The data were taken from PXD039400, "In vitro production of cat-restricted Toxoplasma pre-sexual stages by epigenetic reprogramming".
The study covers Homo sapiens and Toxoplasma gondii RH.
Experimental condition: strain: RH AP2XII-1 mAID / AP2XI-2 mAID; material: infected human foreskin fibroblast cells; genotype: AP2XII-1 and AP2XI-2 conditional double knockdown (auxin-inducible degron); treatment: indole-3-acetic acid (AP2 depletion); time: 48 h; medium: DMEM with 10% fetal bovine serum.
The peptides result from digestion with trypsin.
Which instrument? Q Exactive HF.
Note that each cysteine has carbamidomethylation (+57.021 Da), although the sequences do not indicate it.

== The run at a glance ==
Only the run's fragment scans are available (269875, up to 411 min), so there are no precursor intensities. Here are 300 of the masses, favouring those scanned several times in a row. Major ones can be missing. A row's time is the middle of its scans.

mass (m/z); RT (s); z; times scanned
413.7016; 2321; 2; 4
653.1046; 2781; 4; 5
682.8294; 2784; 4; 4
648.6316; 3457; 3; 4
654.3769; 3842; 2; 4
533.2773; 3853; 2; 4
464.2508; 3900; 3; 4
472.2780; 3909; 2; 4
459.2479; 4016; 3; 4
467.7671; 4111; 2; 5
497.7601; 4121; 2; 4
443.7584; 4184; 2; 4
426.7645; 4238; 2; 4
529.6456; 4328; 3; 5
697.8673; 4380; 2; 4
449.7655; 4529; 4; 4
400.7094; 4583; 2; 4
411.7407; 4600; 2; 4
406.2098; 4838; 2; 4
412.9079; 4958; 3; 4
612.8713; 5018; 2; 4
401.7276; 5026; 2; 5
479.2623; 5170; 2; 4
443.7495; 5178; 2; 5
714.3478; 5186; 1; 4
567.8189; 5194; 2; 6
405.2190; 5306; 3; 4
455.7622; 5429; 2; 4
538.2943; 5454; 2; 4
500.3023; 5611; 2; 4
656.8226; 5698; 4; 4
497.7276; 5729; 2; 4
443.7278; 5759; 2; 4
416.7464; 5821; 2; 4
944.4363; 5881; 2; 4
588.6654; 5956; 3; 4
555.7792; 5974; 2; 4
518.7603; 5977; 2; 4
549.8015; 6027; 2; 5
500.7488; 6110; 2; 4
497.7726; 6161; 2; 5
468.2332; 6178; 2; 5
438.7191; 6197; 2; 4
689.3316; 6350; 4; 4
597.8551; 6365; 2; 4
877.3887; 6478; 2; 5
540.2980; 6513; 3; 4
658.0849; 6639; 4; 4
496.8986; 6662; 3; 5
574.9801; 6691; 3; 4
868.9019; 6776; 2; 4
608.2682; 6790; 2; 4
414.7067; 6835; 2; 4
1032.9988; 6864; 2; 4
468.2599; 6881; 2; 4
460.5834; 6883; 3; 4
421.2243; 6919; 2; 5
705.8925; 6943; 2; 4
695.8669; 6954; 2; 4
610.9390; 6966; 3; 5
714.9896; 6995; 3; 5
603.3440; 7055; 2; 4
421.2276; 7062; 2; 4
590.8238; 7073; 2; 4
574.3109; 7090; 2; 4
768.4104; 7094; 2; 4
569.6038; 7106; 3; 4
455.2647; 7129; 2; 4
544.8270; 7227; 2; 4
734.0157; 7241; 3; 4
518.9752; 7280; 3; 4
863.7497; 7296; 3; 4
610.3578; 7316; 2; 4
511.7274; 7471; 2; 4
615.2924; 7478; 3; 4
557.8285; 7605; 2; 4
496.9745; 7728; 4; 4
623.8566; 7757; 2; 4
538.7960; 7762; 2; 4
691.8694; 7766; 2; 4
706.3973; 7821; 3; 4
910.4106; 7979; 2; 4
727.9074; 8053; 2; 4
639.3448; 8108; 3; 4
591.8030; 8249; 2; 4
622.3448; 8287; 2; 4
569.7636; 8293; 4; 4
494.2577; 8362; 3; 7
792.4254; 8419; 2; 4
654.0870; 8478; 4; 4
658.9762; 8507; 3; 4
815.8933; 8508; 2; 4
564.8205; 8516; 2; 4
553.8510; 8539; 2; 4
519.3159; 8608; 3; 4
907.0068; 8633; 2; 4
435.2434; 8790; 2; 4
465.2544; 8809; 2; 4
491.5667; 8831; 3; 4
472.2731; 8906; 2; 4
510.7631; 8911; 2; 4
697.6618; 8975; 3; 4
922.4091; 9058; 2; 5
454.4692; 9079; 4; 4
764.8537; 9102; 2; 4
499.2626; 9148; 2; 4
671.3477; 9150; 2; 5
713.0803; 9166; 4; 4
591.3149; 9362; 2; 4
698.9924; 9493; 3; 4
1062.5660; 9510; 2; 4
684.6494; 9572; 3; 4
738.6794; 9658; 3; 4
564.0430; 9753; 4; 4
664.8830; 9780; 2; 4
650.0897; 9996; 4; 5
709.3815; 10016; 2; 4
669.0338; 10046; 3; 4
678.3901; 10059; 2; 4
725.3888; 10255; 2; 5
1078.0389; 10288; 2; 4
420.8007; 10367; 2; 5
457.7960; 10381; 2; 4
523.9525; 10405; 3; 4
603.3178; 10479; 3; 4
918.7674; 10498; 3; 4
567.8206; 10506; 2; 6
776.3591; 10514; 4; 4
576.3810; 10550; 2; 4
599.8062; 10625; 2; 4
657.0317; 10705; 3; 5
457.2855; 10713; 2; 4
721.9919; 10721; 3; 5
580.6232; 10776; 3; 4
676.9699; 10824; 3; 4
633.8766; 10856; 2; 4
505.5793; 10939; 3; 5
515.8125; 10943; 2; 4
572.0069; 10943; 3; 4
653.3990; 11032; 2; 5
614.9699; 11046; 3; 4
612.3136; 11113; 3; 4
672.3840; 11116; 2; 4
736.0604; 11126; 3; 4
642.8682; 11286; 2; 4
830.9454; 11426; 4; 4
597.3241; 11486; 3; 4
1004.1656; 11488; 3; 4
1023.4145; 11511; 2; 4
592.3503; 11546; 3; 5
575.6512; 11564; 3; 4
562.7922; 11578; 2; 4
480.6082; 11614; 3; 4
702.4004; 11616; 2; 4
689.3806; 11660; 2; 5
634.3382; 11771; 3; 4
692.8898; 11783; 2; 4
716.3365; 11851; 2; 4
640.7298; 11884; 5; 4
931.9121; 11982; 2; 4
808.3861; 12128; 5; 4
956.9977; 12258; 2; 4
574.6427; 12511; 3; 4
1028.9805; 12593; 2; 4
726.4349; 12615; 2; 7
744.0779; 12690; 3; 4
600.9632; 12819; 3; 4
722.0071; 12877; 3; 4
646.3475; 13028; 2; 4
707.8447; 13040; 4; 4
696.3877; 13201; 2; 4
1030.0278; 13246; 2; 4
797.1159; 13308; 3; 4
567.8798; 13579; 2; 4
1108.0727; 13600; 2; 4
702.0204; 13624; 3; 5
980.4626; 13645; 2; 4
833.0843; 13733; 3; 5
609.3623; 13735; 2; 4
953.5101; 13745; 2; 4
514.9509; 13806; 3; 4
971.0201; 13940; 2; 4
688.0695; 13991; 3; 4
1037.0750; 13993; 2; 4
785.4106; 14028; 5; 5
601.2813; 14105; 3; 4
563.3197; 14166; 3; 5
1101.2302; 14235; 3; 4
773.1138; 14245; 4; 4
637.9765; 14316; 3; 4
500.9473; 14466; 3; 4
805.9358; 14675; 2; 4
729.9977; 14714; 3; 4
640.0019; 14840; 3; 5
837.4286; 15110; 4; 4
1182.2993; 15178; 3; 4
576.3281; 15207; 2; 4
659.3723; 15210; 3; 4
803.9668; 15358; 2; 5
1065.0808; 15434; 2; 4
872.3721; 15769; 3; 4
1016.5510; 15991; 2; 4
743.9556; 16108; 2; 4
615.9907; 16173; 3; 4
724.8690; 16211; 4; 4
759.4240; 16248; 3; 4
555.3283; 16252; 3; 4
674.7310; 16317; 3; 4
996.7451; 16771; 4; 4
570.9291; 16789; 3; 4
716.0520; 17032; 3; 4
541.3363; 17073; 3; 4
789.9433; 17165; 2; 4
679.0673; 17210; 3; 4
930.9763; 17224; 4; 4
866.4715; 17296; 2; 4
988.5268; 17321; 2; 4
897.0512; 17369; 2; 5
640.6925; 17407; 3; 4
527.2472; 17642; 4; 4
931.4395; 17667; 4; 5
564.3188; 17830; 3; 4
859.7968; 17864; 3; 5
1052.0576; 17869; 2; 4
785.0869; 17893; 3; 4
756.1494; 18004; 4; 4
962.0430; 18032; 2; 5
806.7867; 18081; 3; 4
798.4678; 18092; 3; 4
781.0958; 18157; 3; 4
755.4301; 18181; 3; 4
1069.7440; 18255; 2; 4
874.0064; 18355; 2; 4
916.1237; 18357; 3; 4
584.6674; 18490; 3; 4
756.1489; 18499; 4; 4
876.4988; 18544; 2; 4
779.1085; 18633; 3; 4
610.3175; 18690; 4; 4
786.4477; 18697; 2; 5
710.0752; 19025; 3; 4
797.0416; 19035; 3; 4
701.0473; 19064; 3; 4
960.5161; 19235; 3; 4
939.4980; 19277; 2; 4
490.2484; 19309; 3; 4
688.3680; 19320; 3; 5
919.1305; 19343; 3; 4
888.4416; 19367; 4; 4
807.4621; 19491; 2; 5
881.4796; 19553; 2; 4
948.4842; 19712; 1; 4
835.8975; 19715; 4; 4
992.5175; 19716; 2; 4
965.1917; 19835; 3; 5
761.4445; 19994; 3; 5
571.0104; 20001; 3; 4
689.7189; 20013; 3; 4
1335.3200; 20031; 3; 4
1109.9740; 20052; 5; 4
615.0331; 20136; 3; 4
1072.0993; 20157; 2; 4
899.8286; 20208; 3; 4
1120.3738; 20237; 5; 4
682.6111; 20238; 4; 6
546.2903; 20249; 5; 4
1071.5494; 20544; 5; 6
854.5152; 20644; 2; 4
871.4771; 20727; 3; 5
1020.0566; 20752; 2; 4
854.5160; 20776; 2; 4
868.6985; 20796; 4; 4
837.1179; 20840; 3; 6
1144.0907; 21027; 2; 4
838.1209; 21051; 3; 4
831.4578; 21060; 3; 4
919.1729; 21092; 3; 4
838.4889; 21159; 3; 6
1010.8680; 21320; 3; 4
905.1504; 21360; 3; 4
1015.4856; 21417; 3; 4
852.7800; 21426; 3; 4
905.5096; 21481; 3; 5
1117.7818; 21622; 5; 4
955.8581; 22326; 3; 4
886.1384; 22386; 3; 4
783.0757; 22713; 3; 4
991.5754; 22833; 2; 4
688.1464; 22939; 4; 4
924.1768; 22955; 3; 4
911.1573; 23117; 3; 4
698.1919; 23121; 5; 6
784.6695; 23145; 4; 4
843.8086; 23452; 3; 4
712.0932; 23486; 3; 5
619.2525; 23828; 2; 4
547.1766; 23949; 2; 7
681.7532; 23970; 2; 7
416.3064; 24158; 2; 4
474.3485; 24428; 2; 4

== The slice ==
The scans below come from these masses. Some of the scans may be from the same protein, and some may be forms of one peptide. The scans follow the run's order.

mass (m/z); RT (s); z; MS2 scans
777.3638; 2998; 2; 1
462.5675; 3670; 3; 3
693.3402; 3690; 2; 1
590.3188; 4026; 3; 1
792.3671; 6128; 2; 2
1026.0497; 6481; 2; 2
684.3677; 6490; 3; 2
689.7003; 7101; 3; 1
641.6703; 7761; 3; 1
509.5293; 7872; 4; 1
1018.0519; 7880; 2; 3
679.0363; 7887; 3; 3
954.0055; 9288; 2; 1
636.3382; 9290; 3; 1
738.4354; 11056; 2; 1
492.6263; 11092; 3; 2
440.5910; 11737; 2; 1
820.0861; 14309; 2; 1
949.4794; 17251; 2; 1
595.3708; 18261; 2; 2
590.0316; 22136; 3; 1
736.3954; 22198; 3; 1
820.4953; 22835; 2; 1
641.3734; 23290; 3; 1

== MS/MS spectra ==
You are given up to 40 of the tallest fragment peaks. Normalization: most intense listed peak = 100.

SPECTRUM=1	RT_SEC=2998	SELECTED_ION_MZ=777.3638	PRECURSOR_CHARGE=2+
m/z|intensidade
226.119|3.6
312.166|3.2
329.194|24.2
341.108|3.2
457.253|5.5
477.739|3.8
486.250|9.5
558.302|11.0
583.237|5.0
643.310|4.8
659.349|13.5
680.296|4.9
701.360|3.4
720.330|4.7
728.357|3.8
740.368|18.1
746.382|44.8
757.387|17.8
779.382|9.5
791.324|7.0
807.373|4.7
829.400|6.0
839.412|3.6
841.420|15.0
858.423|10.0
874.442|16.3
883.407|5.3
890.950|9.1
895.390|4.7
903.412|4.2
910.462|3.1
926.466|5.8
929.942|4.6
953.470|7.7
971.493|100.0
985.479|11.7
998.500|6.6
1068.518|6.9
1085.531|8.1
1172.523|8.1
Annotated peaks:
971.493	y9
746.382	y7
329.194	y3
874.442	y8
659.349	y6
558.302	y5
486.250	y9++
1085.531	y10
791.324	b7-NH3
1068.518	y10-NH3
457.253	y4
583.237	b5
680.296	b6
643.310	internal PQSTTQ
895.390	b8
477.739	y9-NH3++
226.119	internal PQ
312.166	y3-NH3
Candidates:
1. [Gln->pyro-Glu]-QIEDNPQSTTQPGR | 99%
Protein: Ras family domain-containing protein (BN1205_083440, A0A0F7V7A6, Toxoplasma gondii)

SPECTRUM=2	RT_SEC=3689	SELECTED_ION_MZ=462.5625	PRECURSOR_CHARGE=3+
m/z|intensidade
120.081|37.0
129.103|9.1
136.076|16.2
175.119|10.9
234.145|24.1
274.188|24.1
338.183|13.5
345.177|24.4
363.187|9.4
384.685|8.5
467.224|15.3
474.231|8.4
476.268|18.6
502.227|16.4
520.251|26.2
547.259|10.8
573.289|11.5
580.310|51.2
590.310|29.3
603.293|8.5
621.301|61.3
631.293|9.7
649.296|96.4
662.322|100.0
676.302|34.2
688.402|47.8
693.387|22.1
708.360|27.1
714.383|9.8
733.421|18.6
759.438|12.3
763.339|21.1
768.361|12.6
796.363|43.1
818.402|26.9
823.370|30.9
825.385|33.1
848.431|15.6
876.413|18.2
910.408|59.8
Annotated peaks:
649.296	b5
621.301	a5
910.408	b7
796.363	b6
120.081	imm. F
590.310	y5
520.251	b4
345.177	y3-H2O
234.145	y2
476.268	y4
502.227	internal TRDE
573.289	y5-NH3
363.187	y3
129.103	y1-H2O
Candidates:
1. FTRDEFNLESK | 99%
Protein: Ras family domain-containing protein (BN1205_083440, A0A0F7V7A6, Toxoplasma gondii)

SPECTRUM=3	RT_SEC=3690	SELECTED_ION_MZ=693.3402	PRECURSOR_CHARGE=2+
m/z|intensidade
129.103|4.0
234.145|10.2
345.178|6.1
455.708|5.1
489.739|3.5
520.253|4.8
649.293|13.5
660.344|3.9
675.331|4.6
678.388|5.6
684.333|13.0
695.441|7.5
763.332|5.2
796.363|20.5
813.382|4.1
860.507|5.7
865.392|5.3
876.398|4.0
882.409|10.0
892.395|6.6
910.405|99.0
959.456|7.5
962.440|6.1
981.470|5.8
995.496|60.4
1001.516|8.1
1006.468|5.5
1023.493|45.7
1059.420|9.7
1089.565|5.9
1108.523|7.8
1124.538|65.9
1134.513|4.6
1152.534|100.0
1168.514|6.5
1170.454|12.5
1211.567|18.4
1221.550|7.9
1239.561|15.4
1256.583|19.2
The same neutral mass as scan 2, in a different charge state and at about the same time. Recurring here: scan 2's b4, b5, b6, b7 and y2.
Annotated peaks:
1152.534	b9
910.405	b7
1124.538	a9
995.496	a8
1023.493	b8
796.363	b6
1211.567	a10
1239.561	b10
649.293	b5
684.333	p-H2O++
234.145	y2
882.409	a7
1221.550	b10-H2O
892.395	b7-H2O
345.178	y3-H2O
1006.468	b8-NH3
455.708	b7++
520.253	b4
1134.513	b9-H2O
129.103	y1-H2O
Candidates:
1. FTRDEFNLESK | 99%
Protein: Ras family domain-containing protein (BN1205_083440, A0A0F7V7A6, Toxoplasma gondii)

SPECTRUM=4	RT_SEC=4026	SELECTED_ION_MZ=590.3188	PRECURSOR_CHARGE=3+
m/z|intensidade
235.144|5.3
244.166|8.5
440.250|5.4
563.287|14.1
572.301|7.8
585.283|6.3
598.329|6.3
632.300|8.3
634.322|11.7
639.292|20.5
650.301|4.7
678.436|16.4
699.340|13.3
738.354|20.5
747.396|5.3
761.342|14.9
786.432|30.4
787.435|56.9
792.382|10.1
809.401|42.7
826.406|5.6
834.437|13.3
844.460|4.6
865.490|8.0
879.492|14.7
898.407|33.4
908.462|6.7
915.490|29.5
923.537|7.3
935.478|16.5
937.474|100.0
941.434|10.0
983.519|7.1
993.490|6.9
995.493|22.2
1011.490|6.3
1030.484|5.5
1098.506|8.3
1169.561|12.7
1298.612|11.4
Annotated peaks:
678.436	y6
834.437	y17++
244.166	a3
923.537	y9
Candidates:
1. TAVLSSASESSAPLAIHK | 60%
2. none of these | 40%
Protein: Uncharacterized protein (TGRH88_049830, A0A7J6JYP0, Toxoplasma gondii), if the peptide is right
Probable second peptide in the scan: LASVAVGCFQK (2+, m/z 590.32): y5 639.292, y7 809.401, y8 908.462, y9 995.493

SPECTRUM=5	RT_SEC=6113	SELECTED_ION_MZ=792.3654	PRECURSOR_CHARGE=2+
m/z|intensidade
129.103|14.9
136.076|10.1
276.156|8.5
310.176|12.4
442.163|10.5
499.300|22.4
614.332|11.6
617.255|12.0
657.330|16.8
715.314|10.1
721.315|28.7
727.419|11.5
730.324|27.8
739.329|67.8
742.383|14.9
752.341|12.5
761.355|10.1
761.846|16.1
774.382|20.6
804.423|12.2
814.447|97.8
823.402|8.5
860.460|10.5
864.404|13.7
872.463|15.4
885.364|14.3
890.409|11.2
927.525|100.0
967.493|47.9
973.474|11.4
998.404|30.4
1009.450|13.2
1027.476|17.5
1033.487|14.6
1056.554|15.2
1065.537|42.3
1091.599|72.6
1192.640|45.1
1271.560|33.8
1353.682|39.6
Annotated peaks:
1271.560	y9
998.404	b8
1027.476	y7
129.103	y1-H2O
864.404	y6
1009.450	y7-H2O
310.176	y2
136.076	imm. Y
Candidates:
1. [Acetyl]-AAKDEYYDYLYK | 85%
2. none of these | 15%
Protein: Ras family domain-containing protein (BN1205_083440, A0A0F7V7A6, Toxoplasma gondii)

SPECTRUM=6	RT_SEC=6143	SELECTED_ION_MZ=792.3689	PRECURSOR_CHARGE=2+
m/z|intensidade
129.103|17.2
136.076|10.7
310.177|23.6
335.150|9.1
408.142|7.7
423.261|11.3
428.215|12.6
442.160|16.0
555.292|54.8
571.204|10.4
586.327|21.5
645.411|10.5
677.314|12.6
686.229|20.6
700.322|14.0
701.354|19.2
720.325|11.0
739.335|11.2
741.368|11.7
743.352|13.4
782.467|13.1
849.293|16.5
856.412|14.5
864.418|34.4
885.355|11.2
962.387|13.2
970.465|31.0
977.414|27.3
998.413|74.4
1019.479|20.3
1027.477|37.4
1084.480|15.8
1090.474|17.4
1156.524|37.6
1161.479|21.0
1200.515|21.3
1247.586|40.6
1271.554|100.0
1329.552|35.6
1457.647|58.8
The same precursor as scan 5. The peaks in common include that scan's b8, y2, y6, y7 and y9.
Annotated peaks:
1271.554	y9
998.413	b8
1156.524	y8
1027.477	y7
864.418	y6
310.177	y2
586.327	y4
1161.479	b9
701.354	y5
129.103	y1-H2O
442.160	internal YYD
700.322	y10++
428.215	b4
423.261	y3
720.325	b6
136.076	imm. Y
571.204	internal DEYY
408.142	internal DEY
Candidates:
1. [Acetyl]-AAKDEYYDYLYK | 99%
Protein: Ras family domain-containing protein (BN1205_083440, A0A0F7V7A6, Toxoplasma gondii)

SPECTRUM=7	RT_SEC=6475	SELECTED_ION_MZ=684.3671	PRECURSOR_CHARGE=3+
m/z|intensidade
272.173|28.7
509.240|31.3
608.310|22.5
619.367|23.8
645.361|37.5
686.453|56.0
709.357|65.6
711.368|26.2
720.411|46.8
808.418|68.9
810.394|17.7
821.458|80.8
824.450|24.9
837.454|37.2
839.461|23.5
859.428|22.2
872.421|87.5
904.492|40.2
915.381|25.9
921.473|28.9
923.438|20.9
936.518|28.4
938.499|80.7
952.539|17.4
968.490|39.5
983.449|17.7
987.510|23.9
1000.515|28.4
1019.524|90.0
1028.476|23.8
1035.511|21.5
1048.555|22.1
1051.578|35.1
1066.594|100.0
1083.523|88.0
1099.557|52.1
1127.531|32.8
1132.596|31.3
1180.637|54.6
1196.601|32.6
Annotated peaks:
1066.594	b9
872.421	y7
821.458	b7-H2O
808.418	y7-CH4SO
709.357	y6
1099.557	y9
645.361	y6-CH4SO
509.240	y4
839.461	b7
608.310	y5
952.539	b8
Candidates:
1. KKPNLEELNIYTVTM[Oxidation]NK | 90%
Protein: SAG-related sequence SRS48K (TGRH88_038630, A0A7J6JYF8, Toxoplasma gondii)
Probable second peptide in the scan: VALDM[Oxidation]TTLTVMR (2+, m/z 683.86): y5 619.367, y6 720.411, y8 968.490, y9 1083.523, y10 1196.601

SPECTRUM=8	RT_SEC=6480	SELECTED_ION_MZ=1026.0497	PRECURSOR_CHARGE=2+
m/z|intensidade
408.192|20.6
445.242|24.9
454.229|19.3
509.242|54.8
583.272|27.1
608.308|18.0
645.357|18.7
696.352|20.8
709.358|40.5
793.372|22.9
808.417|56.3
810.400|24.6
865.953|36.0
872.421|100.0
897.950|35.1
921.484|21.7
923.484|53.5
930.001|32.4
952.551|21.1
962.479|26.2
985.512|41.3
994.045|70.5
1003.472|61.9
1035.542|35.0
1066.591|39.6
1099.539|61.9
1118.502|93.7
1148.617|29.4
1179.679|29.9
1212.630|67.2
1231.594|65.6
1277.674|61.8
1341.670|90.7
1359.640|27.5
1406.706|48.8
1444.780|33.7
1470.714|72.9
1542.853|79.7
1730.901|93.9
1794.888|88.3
The same neutral mass as scan 7, at another charge and at about the same time. Shared peaks include scan 7's b8, b9, y4, y5, y6, y7 and y9.
Annotated peaks:
872.421	y7
1730.901	y15-CH4SO
1341.670	y11
1794.888	y15
1542.853	b13
1470.714	y12
994.045	p-CH4SO++
1212.630	y10
1099.539	y9
1277.674	y11-CH4SO
808.417	y7-CH4SO
509.242	y4
985.512	y8
709.358	y6
1066.591	b9
865.953	y15-CH4SO++
897.950	y15++
1035.542	y9-CH4SO
1179.679	b10
583.272	internal PNLEE
445.242	y4-CH4SO
952.551	b8
408.192	y3
454.229	internal PNLE
645.357	y6-CH4SO
608.308	y5
Candidates:
1. KKPNLEELNIYTVTM[Oxidation]NK | 99%
Protein: SAG-related sequence SRS48K (TGRH88_038630, A0A7J6JYF8, Toxoplasma gondii)

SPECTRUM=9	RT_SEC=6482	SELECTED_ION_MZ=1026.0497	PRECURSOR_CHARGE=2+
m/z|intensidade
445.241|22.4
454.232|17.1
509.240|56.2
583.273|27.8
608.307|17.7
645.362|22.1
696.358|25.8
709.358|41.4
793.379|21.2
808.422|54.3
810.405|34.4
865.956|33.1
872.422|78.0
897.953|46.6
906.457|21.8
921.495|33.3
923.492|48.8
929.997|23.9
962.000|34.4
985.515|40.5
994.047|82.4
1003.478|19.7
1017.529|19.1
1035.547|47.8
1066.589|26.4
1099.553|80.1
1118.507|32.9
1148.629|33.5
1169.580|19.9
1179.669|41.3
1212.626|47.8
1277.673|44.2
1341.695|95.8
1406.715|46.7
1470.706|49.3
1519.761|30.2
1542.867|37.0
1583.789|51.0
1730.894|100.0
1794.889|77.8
Same precursor as scan 8 and at about the same time. Recurring here: scan 8's y7, y8, y9, y10, y11, y12, y15 and y15++.
Annotated peaks:
1730.894	y15-CH4SO
1341.695	y11
994.047	p-CH4SO++
1099.553	y9
872.422	y7
1794.889	y15
509.240	y4
808.422	y7-CH4SO
1583.789	y13
1470.706	y12
1035.547	y9-CH4SO
1212.626	y10
1406.715	y12-CH4SO
897.953	y15++
1277.673	y11-CH4SO
709.358	y6
1179.669	b10
985.515	y8
1542.867	b13
962.000	y16++
1148.629	y10-CH4SO
865.956	y15-CH4SO++
583.273	internal PNLEE
1066.589	b9
696.358	internal PNLEEL
929.997	y16-CH4SO++
445.241	y4-CH4SO
645.362	y6-CH4SO
1017.529	p-NH3++
608.307	y5
454.232	internal PNLE
Candidates:
1. KKPNLEELNIYTVTM[Oxidation]NK | 99%
Protein: SAG-related sequence SRS48K (TGRH88_038630, A0A7J6JYF8, Toxoplasma gondii)

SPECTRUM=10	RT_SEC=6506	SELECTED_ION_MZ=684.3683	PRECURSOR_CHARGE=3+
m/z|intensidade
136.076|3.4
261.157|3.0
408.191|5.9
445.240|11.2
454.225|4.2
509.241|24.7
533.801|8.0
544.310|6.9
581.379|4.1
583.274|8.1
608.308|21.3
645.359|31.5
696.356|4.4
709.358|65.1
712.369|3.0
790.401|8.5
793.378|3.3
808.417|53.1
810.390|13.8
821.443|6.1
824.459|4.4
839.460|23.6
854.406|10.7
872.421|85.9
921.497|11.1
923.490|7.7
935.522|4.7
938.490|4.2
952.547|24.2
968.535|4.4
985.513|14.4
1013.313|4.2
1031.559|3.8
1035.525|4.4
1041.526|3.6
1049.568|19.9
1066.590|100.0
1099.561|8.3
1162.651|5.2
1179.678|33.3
Same neutral mass as scan 8, in a different charge state and at about the same time. Recurring here: that scan's b10, y3, y4, y5, y6, y7, y8 and y9.
Annotated peaks:
1066.590	b9
872.421	y7
709.358	y6
808.417	y7-CH4SO
1179.678	b10
645.359	y6-CH4SO
509.241	y4
952.547	b8
839.460	b7
608.308	y5
1049.568	b9-NH3
985.513	y8
445.240	y4-CH4SO
854.406	y7-H2O
1099.561	y9
583.274	internal PNLEE
533.801	b9++
544.310	y5-CH4SO
408.191	y3
1162.651	b10-NH3
935.522	b8-NH3
696.356	internal PNLEEL
581.379	b5
136.076	imm. Y
261.157	y2
Candidates:
1. KKPNLEELNIYTVTM[Oxidation]NK | 99%
Protein: SAG-related sequence SRS48K (TGRH88_038630, A0A7J6JYF8, Toxoplasma gondii)

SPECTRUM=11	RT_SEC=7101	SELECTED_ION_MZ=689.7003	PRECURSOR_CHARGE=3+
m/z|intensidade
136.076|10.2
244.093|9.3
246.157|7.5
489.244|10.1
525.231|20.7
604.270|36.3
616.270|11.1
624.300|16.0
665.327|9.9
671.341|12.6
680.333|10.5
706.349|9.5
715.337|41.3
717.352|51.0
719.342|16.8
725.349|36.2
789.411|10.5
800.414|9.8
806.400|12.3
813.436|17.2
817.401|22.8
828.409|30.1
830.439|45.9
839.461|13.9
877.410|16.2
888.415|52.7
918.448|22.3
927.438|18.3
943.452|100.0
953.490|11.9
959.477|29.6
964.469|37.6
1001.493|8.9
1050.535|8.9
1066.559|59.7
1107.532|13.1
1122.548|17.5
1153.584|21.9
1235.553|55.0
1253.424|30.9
Annotated peaks:
888.415	y7
725.349	y6
525.231	y4
813.436	b14-H2O++
624.300	y5
839.461	b7
136.076	imm. Y
1001.493	y8
Candidates:
1. KKPNLEELNIYTVTM[Dioxidation]NK | 40%
2. none of these | 60%
Protein: SAG-related sequence SRS48K (TGRH88_038630, A0A7J6JYF8, Toxoplasma gondii), if the peptide is right

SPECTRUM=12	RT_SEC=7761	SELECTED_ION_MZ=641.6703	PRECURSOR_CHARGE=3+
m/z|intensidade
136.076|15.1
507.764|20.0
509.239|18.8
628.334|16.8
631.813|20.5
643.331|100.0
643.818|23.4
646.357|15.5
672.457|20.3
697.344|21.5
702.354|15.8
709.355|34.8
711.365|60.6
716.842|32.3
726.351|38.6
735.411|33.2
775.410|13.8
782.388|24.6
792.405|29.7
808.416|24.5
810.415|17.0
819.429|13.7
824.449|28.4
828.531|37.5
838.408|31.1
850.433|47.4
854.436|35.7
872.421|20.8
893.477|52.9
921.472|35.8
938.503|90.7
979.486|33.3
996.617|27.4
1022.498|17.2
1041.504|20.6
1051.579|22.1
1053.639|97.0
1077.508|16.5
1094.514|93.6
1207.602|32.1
Compared with scan 7, the neutral mass is about 128.09 Da lighter. The peaks in common include that scan's y4, y6 and y7. Moved by the same mass: that scan's b7 to 711.365 (b6 here), b8 to 824.449 (b7 here), b9 to 938.503 (b8 here).
Annotated peaks:
938.503	b8
711.365	b6
921.472	b8-NH3
709.355	y6
792.405	y13++
824.449	b7
808.416	y7-CH4SO
1051.579	b9
872.421	y7
509.239	y4
136.076	imm. Y
Candidates:
1. KPNLEELNIYTVTM[Oxidation]NK | 90%
Protein: SAG-related sequence SRS48K (TGRH88_038630, A0A7J6JYF8, Toxoplasma gondii)
Probable second peptide in the scan: AGTQIENIDEDFRDGLK (3+, m/z 640.98): y6 735.411, y8 979.486, y9 1094.514, y10 1207.602

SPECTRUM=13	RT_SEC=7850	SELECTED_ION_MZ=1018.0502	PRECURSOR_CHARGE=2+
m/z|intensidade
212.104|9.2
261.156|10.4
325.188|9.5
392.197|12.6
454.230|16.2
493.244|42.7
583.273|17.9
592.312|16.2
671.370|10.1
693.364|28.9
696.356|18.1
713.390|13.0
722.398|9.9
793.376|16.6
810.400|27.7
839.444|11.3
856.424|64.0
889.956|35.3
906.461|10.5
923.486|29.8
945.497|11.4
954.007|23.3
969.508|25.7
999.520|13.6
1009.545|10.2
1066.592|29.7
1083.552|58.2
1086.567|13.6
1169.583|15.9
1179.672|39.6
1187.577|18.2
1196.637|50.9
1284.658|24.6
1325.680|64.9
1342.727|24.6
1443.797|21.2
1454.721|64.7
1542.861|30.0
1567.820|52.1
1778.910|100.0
Compared with scan 7, this peptide measures about 15.99 Da lighter. Shared peaks include scan 7's b9. Shifted by that mass: that scan's y4 to 493.244, y5 to 592.312, y6 to 693.364, y7 to 856.424, y9 to 1083.552.
Annotated peaks:
1778.910	y15
1325.680	y11
1454.721	y12
856.424	y7
1083.552	y9
1567.820	y13
1196.637	y10
493.244	y4
1179.672	b10
889.956	y15++
1542.861	b13
1066.592	b9
693.364	y6
969.508	y8
954.007	y16++
1443.797	b12
696.356	internal PNLEEL
583.273	internal PNLEE
592.312	y5
454.230	internal PNLE
713.390	b12-H2O++
392.197	y3
945.497	y16-NH3++
261.156	y2
1009.545	p-NH3++
722.398	b12++
325.188	internal PNL
212.104	internal PN
Candidates:
1. KKPNLEELNIYTVTMNK | 99%
Protein: SAG-related sequence SRS48K (TGRH88_038630, A0A7J6JYF8, Toxoplasma gondii)

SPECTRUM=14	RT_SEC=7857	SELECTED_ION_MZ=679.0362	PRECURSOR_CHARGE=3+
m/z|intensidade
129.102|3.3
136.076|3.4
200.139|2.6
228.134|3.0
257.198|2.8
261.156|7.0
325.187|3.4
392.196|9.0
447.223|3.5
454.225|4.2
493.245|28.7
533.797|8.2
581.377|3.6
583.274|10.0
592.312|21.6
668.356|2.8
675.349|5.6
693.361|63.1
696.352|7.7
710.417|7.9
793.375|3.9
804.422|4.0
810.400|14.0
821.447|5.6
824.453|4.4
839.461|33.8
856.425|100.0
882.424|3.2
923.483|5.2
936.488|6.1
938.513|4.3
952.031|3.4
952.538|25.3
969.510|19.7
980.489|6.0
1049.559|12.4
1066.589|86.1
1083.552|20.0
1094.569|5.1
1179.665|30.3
Same neutral mass as scan 13, in a different charge state and at about the same time. Recurring here: that scan's y2, y3, y4, y5, y6, y7, y8 and y9.
Annotated peaks:
856.425	y7
1066.589	b9
693.361	y6
839.461	b7
1179.665	b10
493.245	y4
952.538	b8
592.312	y5
1083.552	y9
969.510	y8
1049.559	b9-NH3
583.274	internal PNLEE
392.196	y3
533.797	b9++
710.417	b6
696.352	internal PNLEEL
261.156	y2
936.488	b16-NH3++
821.447	b7-H2O
675.349	y6-H2O
581.377	b5
136.076	imm. Y
325.187	internal PNL
129.102	b2++
228.134	internal NL
257.198	b2
200.139	internal NL-CO
Candidates:
1. KKPNLEELNIYTVTMNK | 99%
Protein: SAG-related sequence SRS48K (TGRH88_038630, A0A7J6JYF8, Toxoplasma gondii)

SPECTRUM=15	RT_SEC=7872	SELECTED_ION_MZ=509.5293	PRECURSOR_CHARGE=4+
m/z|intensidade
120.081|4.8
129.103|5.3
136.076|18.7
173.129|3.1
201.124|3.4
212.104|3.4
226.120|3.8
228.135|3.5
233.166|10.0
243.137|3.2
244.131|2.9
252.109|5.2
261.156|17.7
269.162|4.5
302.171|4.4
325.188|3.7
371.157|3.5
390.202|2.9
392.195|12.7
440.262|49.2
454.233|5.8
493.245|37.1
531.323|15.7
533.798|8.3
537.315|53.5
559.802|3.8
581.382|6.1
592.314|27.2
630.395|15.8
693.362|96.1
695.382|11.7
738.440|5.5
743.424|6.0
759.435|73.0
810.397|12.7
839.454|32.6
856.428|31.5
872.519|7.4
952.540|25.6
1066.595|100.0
The same neutral mass as scan 14, at another charge and at about the same time. Shared peaks include that scan's b9, b9++, y2, y3, y4, y5, y6 and y7.
Annotated peaks:
1066.595	b9
693.362	y6
493.245	y4
839.454	b7
856.428	y7
592.314	y5
952.540	b8
136.076	imm. Y
261.156	y2
392.195	y3
533.798	b9++
581.382	b5
454.233	internal PNLE
129.103	b2++
302.171	internal TVT
325.188	internal PNL
228.135	internal NL
201.124	internal TV
212.104	internal PN
173.129	internal TV-CO
244.131	y2-NH3
Candidates:
1. KKPNLEELNIYTVTMNK | 99%
Protein: SAG-related sequence SRS48K (TGRH88_038630, A0A7J6JYF8, Toxoplasma gondii)

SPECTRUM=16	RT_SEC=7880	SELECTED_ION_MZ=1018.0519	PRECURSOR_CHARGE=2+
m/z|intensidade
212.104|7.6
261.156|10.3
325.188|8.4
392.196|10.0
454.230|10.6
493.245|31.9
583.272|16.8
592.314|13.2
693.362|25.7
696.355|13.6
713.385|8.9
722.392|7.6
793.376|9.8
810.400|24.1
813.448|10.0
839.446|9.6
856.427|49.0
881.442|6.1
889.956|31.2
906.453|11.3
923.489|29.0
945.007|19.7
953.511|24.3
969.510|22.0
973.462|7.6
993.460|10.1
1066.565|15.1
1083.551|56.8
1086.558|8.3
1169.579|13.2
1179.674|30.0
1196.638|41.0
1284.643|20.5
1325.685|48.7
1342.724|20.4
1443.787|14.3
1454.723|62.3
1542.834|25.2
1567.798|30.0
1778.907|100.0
The same neutral mass as scan 15, in a different charge state and at about the same time. Shared peaks include that scan's y2, y3, y4, y5, y6 and y7.
Annotated peaks:
1778.907	y15
1454.723	y12
1083.551	y9
856.427	y7
1325.685	y11
1196.638	y10
493.245	y4
889.956	y15++
1179.674	b10
1567.798	y13
693.362	y6
969.510	y8
945.007	b16++
583.272	internal PNLEE
1443.787	b12
696.355	internal PNLEEL
592.314	y5
454.230	internal PNLE
261.156	y2
392.196	y3
813.448	b14-H2O++
713.385	b12-H2O++
325.188	internal PNL
722.392	b12++
212.104	internal PN
881.442	y15-NH3++
Candidates:
1. KKPNLEELNIYTVTMNK | 99%
Protein: SAG-related sequence SRS48K (TGRH88_038630, A0A7J6JYF8, Toxoplasma gondii)

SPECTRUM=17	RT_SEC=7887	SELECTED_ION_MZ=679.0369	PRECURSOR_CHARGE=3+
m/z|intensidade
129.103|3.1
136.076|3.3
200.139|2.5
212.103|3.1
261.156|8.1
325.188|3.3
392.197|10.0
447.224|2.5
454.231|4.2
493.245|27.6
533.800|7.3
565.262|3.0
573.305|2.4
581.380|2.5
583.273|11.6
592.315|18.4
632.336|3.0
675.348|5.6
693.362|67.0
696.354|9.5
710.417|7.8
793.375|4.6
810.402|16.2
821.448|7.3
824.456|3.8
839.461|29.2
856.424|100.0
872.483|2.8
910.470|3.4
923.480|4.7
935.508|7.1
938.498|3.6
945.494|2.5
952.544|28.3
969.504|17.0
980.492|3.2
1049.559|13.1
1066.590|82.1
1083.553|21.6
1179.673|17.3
Same neutral mass as scan 16, in a different charge state and at about the same time. Shared peaks include scan 16's y2, y3, y4, y5, y6, y7, y8 and y9.
Annotated peaks:
856.424	y7
1066.590	b9
693.362	y6
839.461	b7
952.544	b8
493.245	y4
1083.553	y9
592.315	y5
1179.673	b10
969.504	y8
1049.559	b9-NH3
583.273	internal PNLEE
392.197	y3
696.354	internal PNLEEL
261.156	y2
710.417	b6
533.800	b9++
821.448	b7-H2O
675.348	y6-H2O
454.231	internal PNLE
325.188	internal PNL
136.076	imm. Y
129.103	b2++
212.103	internal PN
581.380	b5
945.494	y16-NH3++
Candidates:
1. KKPNLEELNIYTVTMNK | 99%
Protein: SAG-related sequence SRS48K (TGRH88_038630, A0A7J6JYF8, Toxoplasma gondii)

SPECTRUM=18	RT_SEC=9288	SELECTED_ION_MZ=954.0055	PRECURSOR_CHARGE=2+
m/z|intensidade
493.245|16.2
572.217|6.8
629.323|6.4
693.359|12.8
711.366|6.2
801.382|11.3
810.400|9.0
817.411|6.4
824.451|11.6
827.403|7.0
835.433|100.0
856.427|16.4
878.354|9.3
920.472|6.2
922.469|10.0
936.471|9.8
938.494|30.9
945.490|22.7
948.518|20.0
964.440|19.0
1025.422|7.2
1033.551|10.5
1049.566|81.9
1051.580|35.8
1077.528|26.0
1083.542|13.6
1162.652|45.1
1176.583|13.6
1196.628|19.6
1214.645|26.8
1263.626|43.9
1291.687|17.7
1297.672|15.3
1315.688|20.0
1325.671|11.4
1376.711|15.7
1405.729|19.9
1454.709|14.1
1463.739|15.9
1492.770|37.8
Compared with scan 12, the neutral mass is about 15.99 Da lighter. Recurring here: that scan's b6, b7, b8 and b9. Shifted by that mass: that scan's y4 to 493.245, y6 to 693.359, y7 to 856.427.
Annotated peaks:
1051.580	b9
938.494	b8
1214.645	b10
945.490	p-NH3++
1315.688	b11
1196.628	y10
856.427	y7
493.245	y4
1297.672	b11-H2O
1454.709	y12
1083.542	y9
693.359	y6
824.451	b7
1325.671	y11
1033.551	b9-H2O
920.472	b8-H2O
711.366	b6
Candidates:
1. KPNLEELNIYTVTMNK | 99%
Protein: SAG-related sequence SRS48K (TGRH88_038630, A0A7J6JYF8, Toxoplasma gondii)
Probable second peptide in the scan: LATQSNEITIPVTFESR (2+, m/z 953.50): y7 835.433, y8 948.518, y9 1049.566, y10 1162.652, y11 1291.687, y12 1405.729, y13 1492.770

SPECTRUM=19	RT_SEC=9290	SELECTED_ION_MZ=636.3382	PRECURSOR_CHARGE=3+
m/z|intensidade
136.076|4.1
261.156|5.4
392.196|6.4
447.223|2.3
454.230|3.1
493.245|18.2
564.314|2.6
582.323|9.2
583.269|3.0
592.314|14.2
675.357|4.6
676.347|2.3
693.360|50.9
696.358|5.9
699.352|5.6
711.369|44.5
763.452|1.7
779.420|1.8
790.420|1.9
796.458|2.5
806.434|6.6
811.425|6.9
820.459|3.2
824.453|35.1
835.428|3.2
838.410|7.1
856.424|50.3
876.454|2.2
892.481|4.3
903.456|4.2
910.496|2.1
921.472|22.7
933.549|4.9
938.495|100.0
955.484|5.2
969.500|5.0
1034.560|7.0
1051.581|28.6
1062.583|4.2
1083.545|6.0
The same neutral mass as scan 18, in a different charge state and at about the same time. The peaks in common include scan 18's b6, b7, b8, b9, y4, y6, y7 and y9.
Annotated peaks:
938.495	b8
693.360	y6
856.424	y7
711.369	b6
824.453	b7
1051.581	b9
921.472	b8-NH3
493.245	y4
592.314	y5
582.323	b5
838.410	y7-H2O
1034.560	b9-NH3
806.434	b7-H2O
392.196	y3
1083.545	y9
696.358	internal PNLEEL
261.156	y2
969.500	y8
675.357	y6-H2O
136.076	imm. Y
454.230	internal PNLE
583.269	internal PNLEE
564.314	b5-H2O
796.458	a7
910.496	a8
Candidates:
1. KPNLEELNIYTVTMNK | 99%
Protein: SAG-related sequence SRS48K (TGRH88_038630, A0A7J6JYF8, Toxoplasma gondii)

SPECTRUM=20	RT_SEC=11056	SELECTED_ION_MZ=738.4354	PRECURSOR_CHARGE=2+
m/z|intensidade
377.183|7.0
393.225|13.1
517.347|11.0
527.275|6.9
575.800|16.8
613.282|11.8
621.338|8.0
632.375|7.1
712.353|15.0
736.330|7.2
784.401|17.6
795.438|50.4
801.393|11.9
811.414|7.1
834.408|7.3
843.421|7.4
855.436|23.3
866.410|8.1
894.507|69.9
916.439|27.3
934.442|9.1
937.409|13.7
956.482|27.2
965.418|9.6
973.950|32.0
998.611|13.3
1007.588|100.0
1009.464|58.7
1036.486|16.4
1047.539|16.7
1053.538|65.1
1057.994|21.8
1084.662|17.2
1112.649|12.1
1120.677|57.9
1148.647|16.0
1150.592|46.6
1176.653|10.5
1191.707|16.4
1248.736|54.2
Annotated peaks:
1007.588	y8
894.507	y7
1120.677	y9
1248.736	y11
795.438	y6
1191.707	y10
517.347	y4
632.375	y5
Candidates:
1. GAVGALLVYDITKR | 99%
Protein: Ras family domain-containing protein (BN1205_083440, A0A0F7V7A6, Toxoplasma gondii)

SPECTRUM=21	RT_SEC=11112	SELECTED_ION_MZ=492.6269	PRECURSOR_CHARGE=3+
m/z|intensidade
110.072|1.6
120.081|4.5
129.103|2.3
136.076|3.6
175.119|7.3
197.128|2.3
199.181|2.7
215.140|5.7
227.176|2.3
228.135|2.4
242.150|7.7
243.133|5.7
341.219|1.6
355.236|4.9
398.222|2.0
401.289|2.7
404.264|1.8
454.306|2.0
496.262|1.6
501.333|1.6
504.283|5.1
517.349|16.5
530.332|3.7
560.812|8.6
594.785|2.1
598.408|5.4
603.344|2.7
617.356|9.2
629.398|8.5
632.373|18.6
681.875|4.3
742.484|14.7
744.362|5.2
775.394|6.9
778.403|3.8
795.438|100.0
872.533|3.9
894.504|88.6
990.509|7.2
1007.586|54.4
Same neutral mass as scan 20, in a different charge state. Recurring here: scan 20's y4, y5, y6, y7 and y8.
Annotated peaks:
795.438	y6
894.504	y7
1007.586	y8
632.373	y5
517.349	y4
242.150	internal GAL
175.119	y1
215.140	internal IT
355.236	internal GALL
136.076	imm. Y
199.181	internal LL-CO
228.135	b3
197.128	internal IT-H2O
227.176	internal LL
398.222	y6++
404.264	y3
341.219	internal VGAL
Candidates:
1. GAVGALLVYDITKR | 99%
Protein: Ras family domain-containing protein (BN1205_083440, A0A0F7V7A6, Toxoplasma gondii)
Probable second peptide in the scan: LELVELIR (2+, m/z 492.81): b2 243.133, y3 401.289, y4 530.332, y5 629.398, y6 742.484

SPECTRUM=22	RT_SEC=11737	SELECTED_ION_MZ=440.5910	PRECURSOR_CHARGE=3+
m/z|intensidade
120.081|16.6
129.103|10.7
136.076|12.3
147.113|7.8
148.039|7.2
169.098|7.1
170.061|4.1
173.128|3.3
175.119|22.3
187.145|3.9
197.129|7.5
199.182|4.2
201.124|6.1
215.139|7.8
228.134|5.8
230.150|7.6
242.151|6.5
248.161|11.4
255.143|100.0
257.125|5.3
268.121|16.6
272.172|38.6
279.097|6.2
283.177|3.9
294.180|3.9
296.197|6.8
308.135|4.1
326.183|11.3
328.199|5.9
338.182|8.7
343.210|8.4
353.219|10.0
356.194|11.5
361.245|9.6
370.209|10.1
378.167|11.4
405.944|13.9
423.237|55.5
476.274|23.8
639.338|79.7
Compared with scan 20, this peptide measures about 156.11 Da lighter. Shifted by that mass: scan 20's y4 to 361.245 (y3 here), y5 to 476.274 (y4 here), y6 to 639.338 (y5 here).
Annotated peaks:
639.338	y5
476.274	y4
136.076	imm. Y
356.194	b5
248.161	y2
378.167	internal VYD
129.103	y1-H2O
361.245	y3
338.182	b5-H2O
147.113	y1
230.150	y2-H2O
242.151	internal GAL
328.199	a5
228.134	b3
Candidates:
1. GAVGALLVYDITK | 99%
Protein: Ras family domain-containing protein (BN1205_083440, A0A0F7V7A6, Toxoplasma gondii)

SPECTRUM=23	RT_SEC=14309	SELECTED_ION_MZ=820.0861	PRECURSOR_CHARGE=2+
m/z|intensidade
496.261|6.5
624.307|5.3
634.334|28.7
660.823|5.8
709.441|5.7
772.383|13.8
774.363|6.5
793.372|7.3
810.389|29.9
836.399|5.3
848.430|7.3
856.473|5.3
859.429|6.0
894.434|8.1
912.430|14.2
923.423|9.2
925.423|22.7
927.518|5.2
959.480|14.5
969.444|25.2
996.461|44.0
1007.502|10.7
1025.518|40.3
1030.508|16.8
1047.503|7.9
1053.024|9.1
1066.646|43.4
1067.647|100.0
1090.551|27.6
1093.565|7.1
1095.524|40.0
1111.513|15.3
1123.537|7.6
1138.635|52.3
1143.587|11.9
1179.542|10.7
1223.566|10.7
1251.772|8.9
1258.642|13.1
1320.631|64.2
Annotated peaks: none
Candidates: no reliable match

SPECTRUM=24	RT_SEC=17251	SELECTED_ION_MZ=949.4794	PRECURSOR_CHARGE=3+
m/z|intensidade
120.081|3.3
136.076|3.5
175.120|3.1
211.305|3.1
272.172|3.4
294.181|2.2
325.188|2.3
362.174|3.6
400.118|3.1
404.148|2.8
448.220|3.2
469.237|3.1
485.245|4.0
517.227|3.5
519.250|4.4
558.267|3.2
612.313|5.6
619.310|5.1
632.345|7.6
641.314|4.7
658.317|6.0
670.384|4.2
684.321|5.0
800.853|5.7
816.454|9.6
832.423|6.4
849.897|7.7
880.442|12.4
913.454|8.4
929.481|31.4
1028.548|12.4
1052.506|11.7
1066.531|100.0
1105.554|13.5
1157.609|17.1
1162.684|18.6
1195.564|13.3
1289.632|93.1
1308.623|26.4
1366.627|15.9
Annotated peaks:
1289.632	y13
1105.554	y11
816.454	y8
632.345	y6
612.313	internal PPGFNV
519.250	y5
120.081	imm. F
448.220	y4
175.120	y1
325.188	b3
Candidates:
1. NLPPGFNVFGLVQSSPSSSDALLASGER | 90%
Protein: Uncharacterized protein (TGRH88_049830, A0A7J6JYP0, Toxoplasma gondii)

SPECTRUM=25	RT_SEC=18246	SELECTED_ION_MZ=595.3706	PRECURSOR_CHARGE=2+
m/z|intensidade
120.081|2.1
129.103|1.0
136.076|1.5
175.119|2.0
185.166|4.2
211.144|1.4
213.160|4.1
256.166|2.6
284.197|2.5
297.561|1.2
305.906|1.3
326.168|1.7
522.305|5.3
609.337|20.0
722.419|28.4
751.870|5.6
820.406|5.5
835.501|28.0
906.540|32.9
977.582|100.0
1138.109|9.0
Annotated peaks:
977.582	y9
906.540	y8
722.419	y6
835.501	y7
609.337	y5
522.305	y4
185.166	a2
213.160	b2
256.166	internal LAA
284.197	b3
120.081	imm. F
175.119	y1
Candidates:
1. VLAALLSSFLR | 99%
Protein: Uncharacterized protein (TGRH88_049830, A0A7J6JYP0, Toxoplasma gondii)

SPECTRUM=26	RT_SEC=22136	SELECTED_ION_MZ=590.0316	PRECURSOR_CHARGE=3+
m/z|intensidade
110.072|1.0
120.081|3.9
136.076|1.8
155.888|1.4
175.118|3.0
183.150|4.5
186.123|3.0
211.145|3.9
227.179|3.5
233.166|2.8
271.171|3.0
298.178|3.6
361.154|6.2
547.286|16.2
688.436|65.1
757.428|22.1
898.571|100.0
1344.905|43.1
Annotated peaks:
898.571	y8
688.436	y6
757.428	b7
547.286	b5
120.081	imm. F
211.145	b2-NH3
298.178	internal PLS
175.118	y1
Candidates:
1. KVGDFPLLPLSLLLSR | 90%
Protein: Uncharacterized protein (TGRH88_049830, A0A7J6JYP0, Toxoplasma gondii)

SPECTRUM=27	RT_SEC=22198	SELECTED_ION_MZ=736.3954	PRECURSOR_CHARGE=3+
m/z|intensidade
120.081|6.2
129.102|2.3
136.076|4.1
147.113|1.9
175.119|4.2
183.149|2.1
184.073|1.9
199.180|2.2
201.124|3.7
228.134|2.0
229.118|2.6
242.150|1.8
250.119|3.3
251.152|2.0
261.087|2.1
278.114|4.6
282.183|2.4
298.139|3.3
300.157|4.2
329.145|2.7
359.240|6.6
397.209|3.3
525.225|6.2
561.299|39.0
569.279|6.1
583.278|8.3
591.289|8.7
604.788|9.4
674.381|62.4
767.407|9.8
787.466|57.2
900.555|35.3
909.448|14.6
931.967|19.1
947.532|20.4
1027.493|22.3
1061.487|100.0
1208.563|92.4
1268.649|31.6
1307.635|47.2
Annotated peaks:
1061.487	b9
1208.563	b10
674.381	y6
787.466	y7
1307.635	b11
561.299	y5
900.555	y8
767.407	b13++
604.788	b10++
359.240	y3
120.081	imm. F
175.119	y1
300.157	internal DAL
136.076	imm. Y
201.124	internal SL
229.118	internal LD
Candidates:
1. VDDYRPSLDFVLLLSDALR | 90%
Protein: Uncharacterized protein (TGRH88_049830, A0A7J6JYP0, Toxoplasma gondii)

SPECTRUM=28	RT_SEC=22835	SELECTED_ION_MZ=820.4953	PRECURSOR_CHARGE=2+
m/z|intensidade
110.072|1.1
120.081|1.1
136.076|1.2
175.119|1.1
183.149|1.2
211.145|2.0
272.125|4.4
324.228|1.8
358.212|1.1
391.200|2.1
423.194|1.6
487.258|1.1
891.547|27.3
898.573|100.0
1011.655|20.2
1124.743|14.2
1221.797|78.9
Annotated peaks:
898.573	y8
1221.797	y11
1011.655	y9
1124.743	y10
272.125	b3
211.145	internal PL
324.228	internal PLL
183.149	internal PL-CO
120.081	imm. F
358.212	y3-NH3
175.119	y1
Candidates:
1. VGDFPLLPLSLLLSR | 90%
Protein: Uncharacterized protein (TGRH88_049830, A0A7J6JYP0, Toxoplasma gondii)

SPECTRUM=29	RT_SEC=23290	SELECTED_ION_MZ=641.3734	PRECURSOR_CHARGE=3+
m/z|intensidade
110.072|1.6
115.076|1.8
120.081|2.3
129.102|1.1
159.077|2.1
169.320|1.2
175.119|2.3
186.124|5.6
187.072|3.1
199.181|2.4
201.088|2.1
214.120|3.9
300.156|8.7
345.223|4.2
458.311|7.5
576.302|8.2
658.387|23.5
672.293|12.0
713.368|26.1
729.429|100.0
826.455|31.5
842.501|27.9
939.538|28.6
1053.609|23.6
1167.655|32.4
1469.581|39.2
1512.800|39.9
Annotated peaks:
729.429	y7
842.501	y8
658.387	y6
300.156	b3
458.311	y4
345.223	y3
187.072	b2
175.119	y1
159.077	a2
201.088	internal AE
Candidates:
1. GELLPETLNLLAAELLGR | 90%
Protein: Uncharacterized protein (TGRH88_049830, A0A7J6JYP0, Toxoplasma gondii)
Probable second peptide in the scan: NVAEEVIDLLLHSVQSR (3+, m/z 641.35): b2 214.120, y6 713.368, y7 826.455, y8 939.538, y10 1167.655

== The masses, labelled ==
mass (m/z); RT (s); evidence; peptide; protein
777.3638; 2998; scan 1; [Gln->pyro-Glu]-QIEDNPQSTTQPGR; Ras family domain-containing protein (A0A0F7V7A6)
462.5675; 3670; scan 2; FTRDEFNLESK; Ras family domain-containing protein (A0A0F7V7A6)
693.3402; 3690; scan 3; FTRDEFNLESK; Ras family domain-containing protein (A0A0F7V7A6)
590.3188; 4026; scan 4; TAVLSSASESSAPLAIHK (uncertain); Uncharacterized protein (A0A7J6JYP0), if the peptide is right
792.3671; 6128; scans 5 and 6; [Acetyl]-AAKDEYYDYLYK; Ras family domain-containing protein (A0A0F7V7A6)
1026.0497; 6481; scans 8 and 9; KKPNLEELNIYTVTM[Oxidation]NK; SAG-related sequence SRS48K (A0A7J6JYF8)
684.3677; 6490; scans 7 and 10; KKPNLEELNIYTVTM[Oxidation]NK; SAG-related sequence SRS48K (A0A7J6JYF8)
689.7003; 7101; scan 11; KKPNLEELNIYTVTM[Dioxidation]NK (only a guess); SAG-related sequence SRS48K (A0A7J6JYF8), if the peptide is right
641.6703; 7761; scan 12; KPNLEELNIYTVTM[Oxidation]NK; SAG-related sequence SRS48K (A0A7J6JYF8)
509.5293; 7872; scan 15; KKPNLEELNIYTVTMNK; SAG-related sequence SRS48K (A0A7J6JYF8)
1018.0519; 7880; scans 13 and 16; KKPNLEELNIYTVTMNK; SAG-related sequence SRS48K (A0A7J6JYF8)
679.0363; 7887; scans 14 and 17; KKPNLEELNIYTVTMNK; SAG-related sequence SRS48K (A0A7J6JYF8)
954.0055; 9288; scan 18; KPNLEELNIYTVTMNK; SAG-related sequence SRS48K (A0A7J6JYF8)
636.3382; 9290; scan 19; KPNLEELNIYTVTMNK; SAG-related sequence SRS48K (A0A7J6JYF8)
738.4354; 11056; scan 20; GAVGALLVYDITKR; Ras family domain-containing protein (A0A0F7V7A6)
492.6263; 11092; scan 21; GAVGALLVYDITKR; Ras family domain-containing protein (A0A0F7V7A6)
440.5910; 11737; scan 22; GAVGALLVYDITK; Ras family domain-containing protein (A0A0F7V7A6)
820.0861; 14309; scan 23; unlabelled; -
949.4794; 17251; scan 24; NLPPGFNVFGLVQSSPSSSDALLASGER; Uncharacterized protein (A0A7J6JYP0)
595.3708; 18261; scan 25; VLAALLSSFLR; Uncharacterized protein (A0A7J6JYP0)
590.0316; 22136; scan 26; KVGDFPLLPLSLLLSR; Uncharacterized protein (A0A7J6JYP0)
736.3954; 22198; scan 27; VDDYRPSLDFVLLLSDALR; Uncharacterized protein (A0A7J6JYP0)
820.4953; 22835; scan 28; VGDFPLLPLSLLLSR; Uncharacterized protein (A0A7J6JYP0)
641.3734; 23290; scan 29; GELLPETLNLLAAELLGR; Uncharacterized protein (A0A7J6JYP0)

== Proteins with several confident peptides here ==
- Scans 1, 2, 3, 5, 6, 20, 21 and 22: 5 peptides of Ras family domain-containing protein (BN1205_083440, A0A0F7V7A6, Toxoplasma gondii). These scans cover residues 2-13, 31-41, 84-97 and 181-194 of its 219 residues.
- Scans 7, 8, 9, 10, 12, 13, 14, 15, 16, 17, 18 and 19: 2 peptides of SAG-related sequence SRS48K (TGRH88_038630, A0A7J6JYF8, Toxoplasma gondii). These scans cover residues 20-36 of its 272 residues. Scan 11 may belong here too.
- Scans 24, 25, 26, 27, 28 and 29: 6 peptides of Uncharacterized protein (TGRH88_049830, A0A7J6JYP0, Toxoplasma gondii). These scans cover residues 189-204, 542-559, 638-665 and 683-712 of its 930 residues. Scan 4 may belong here too.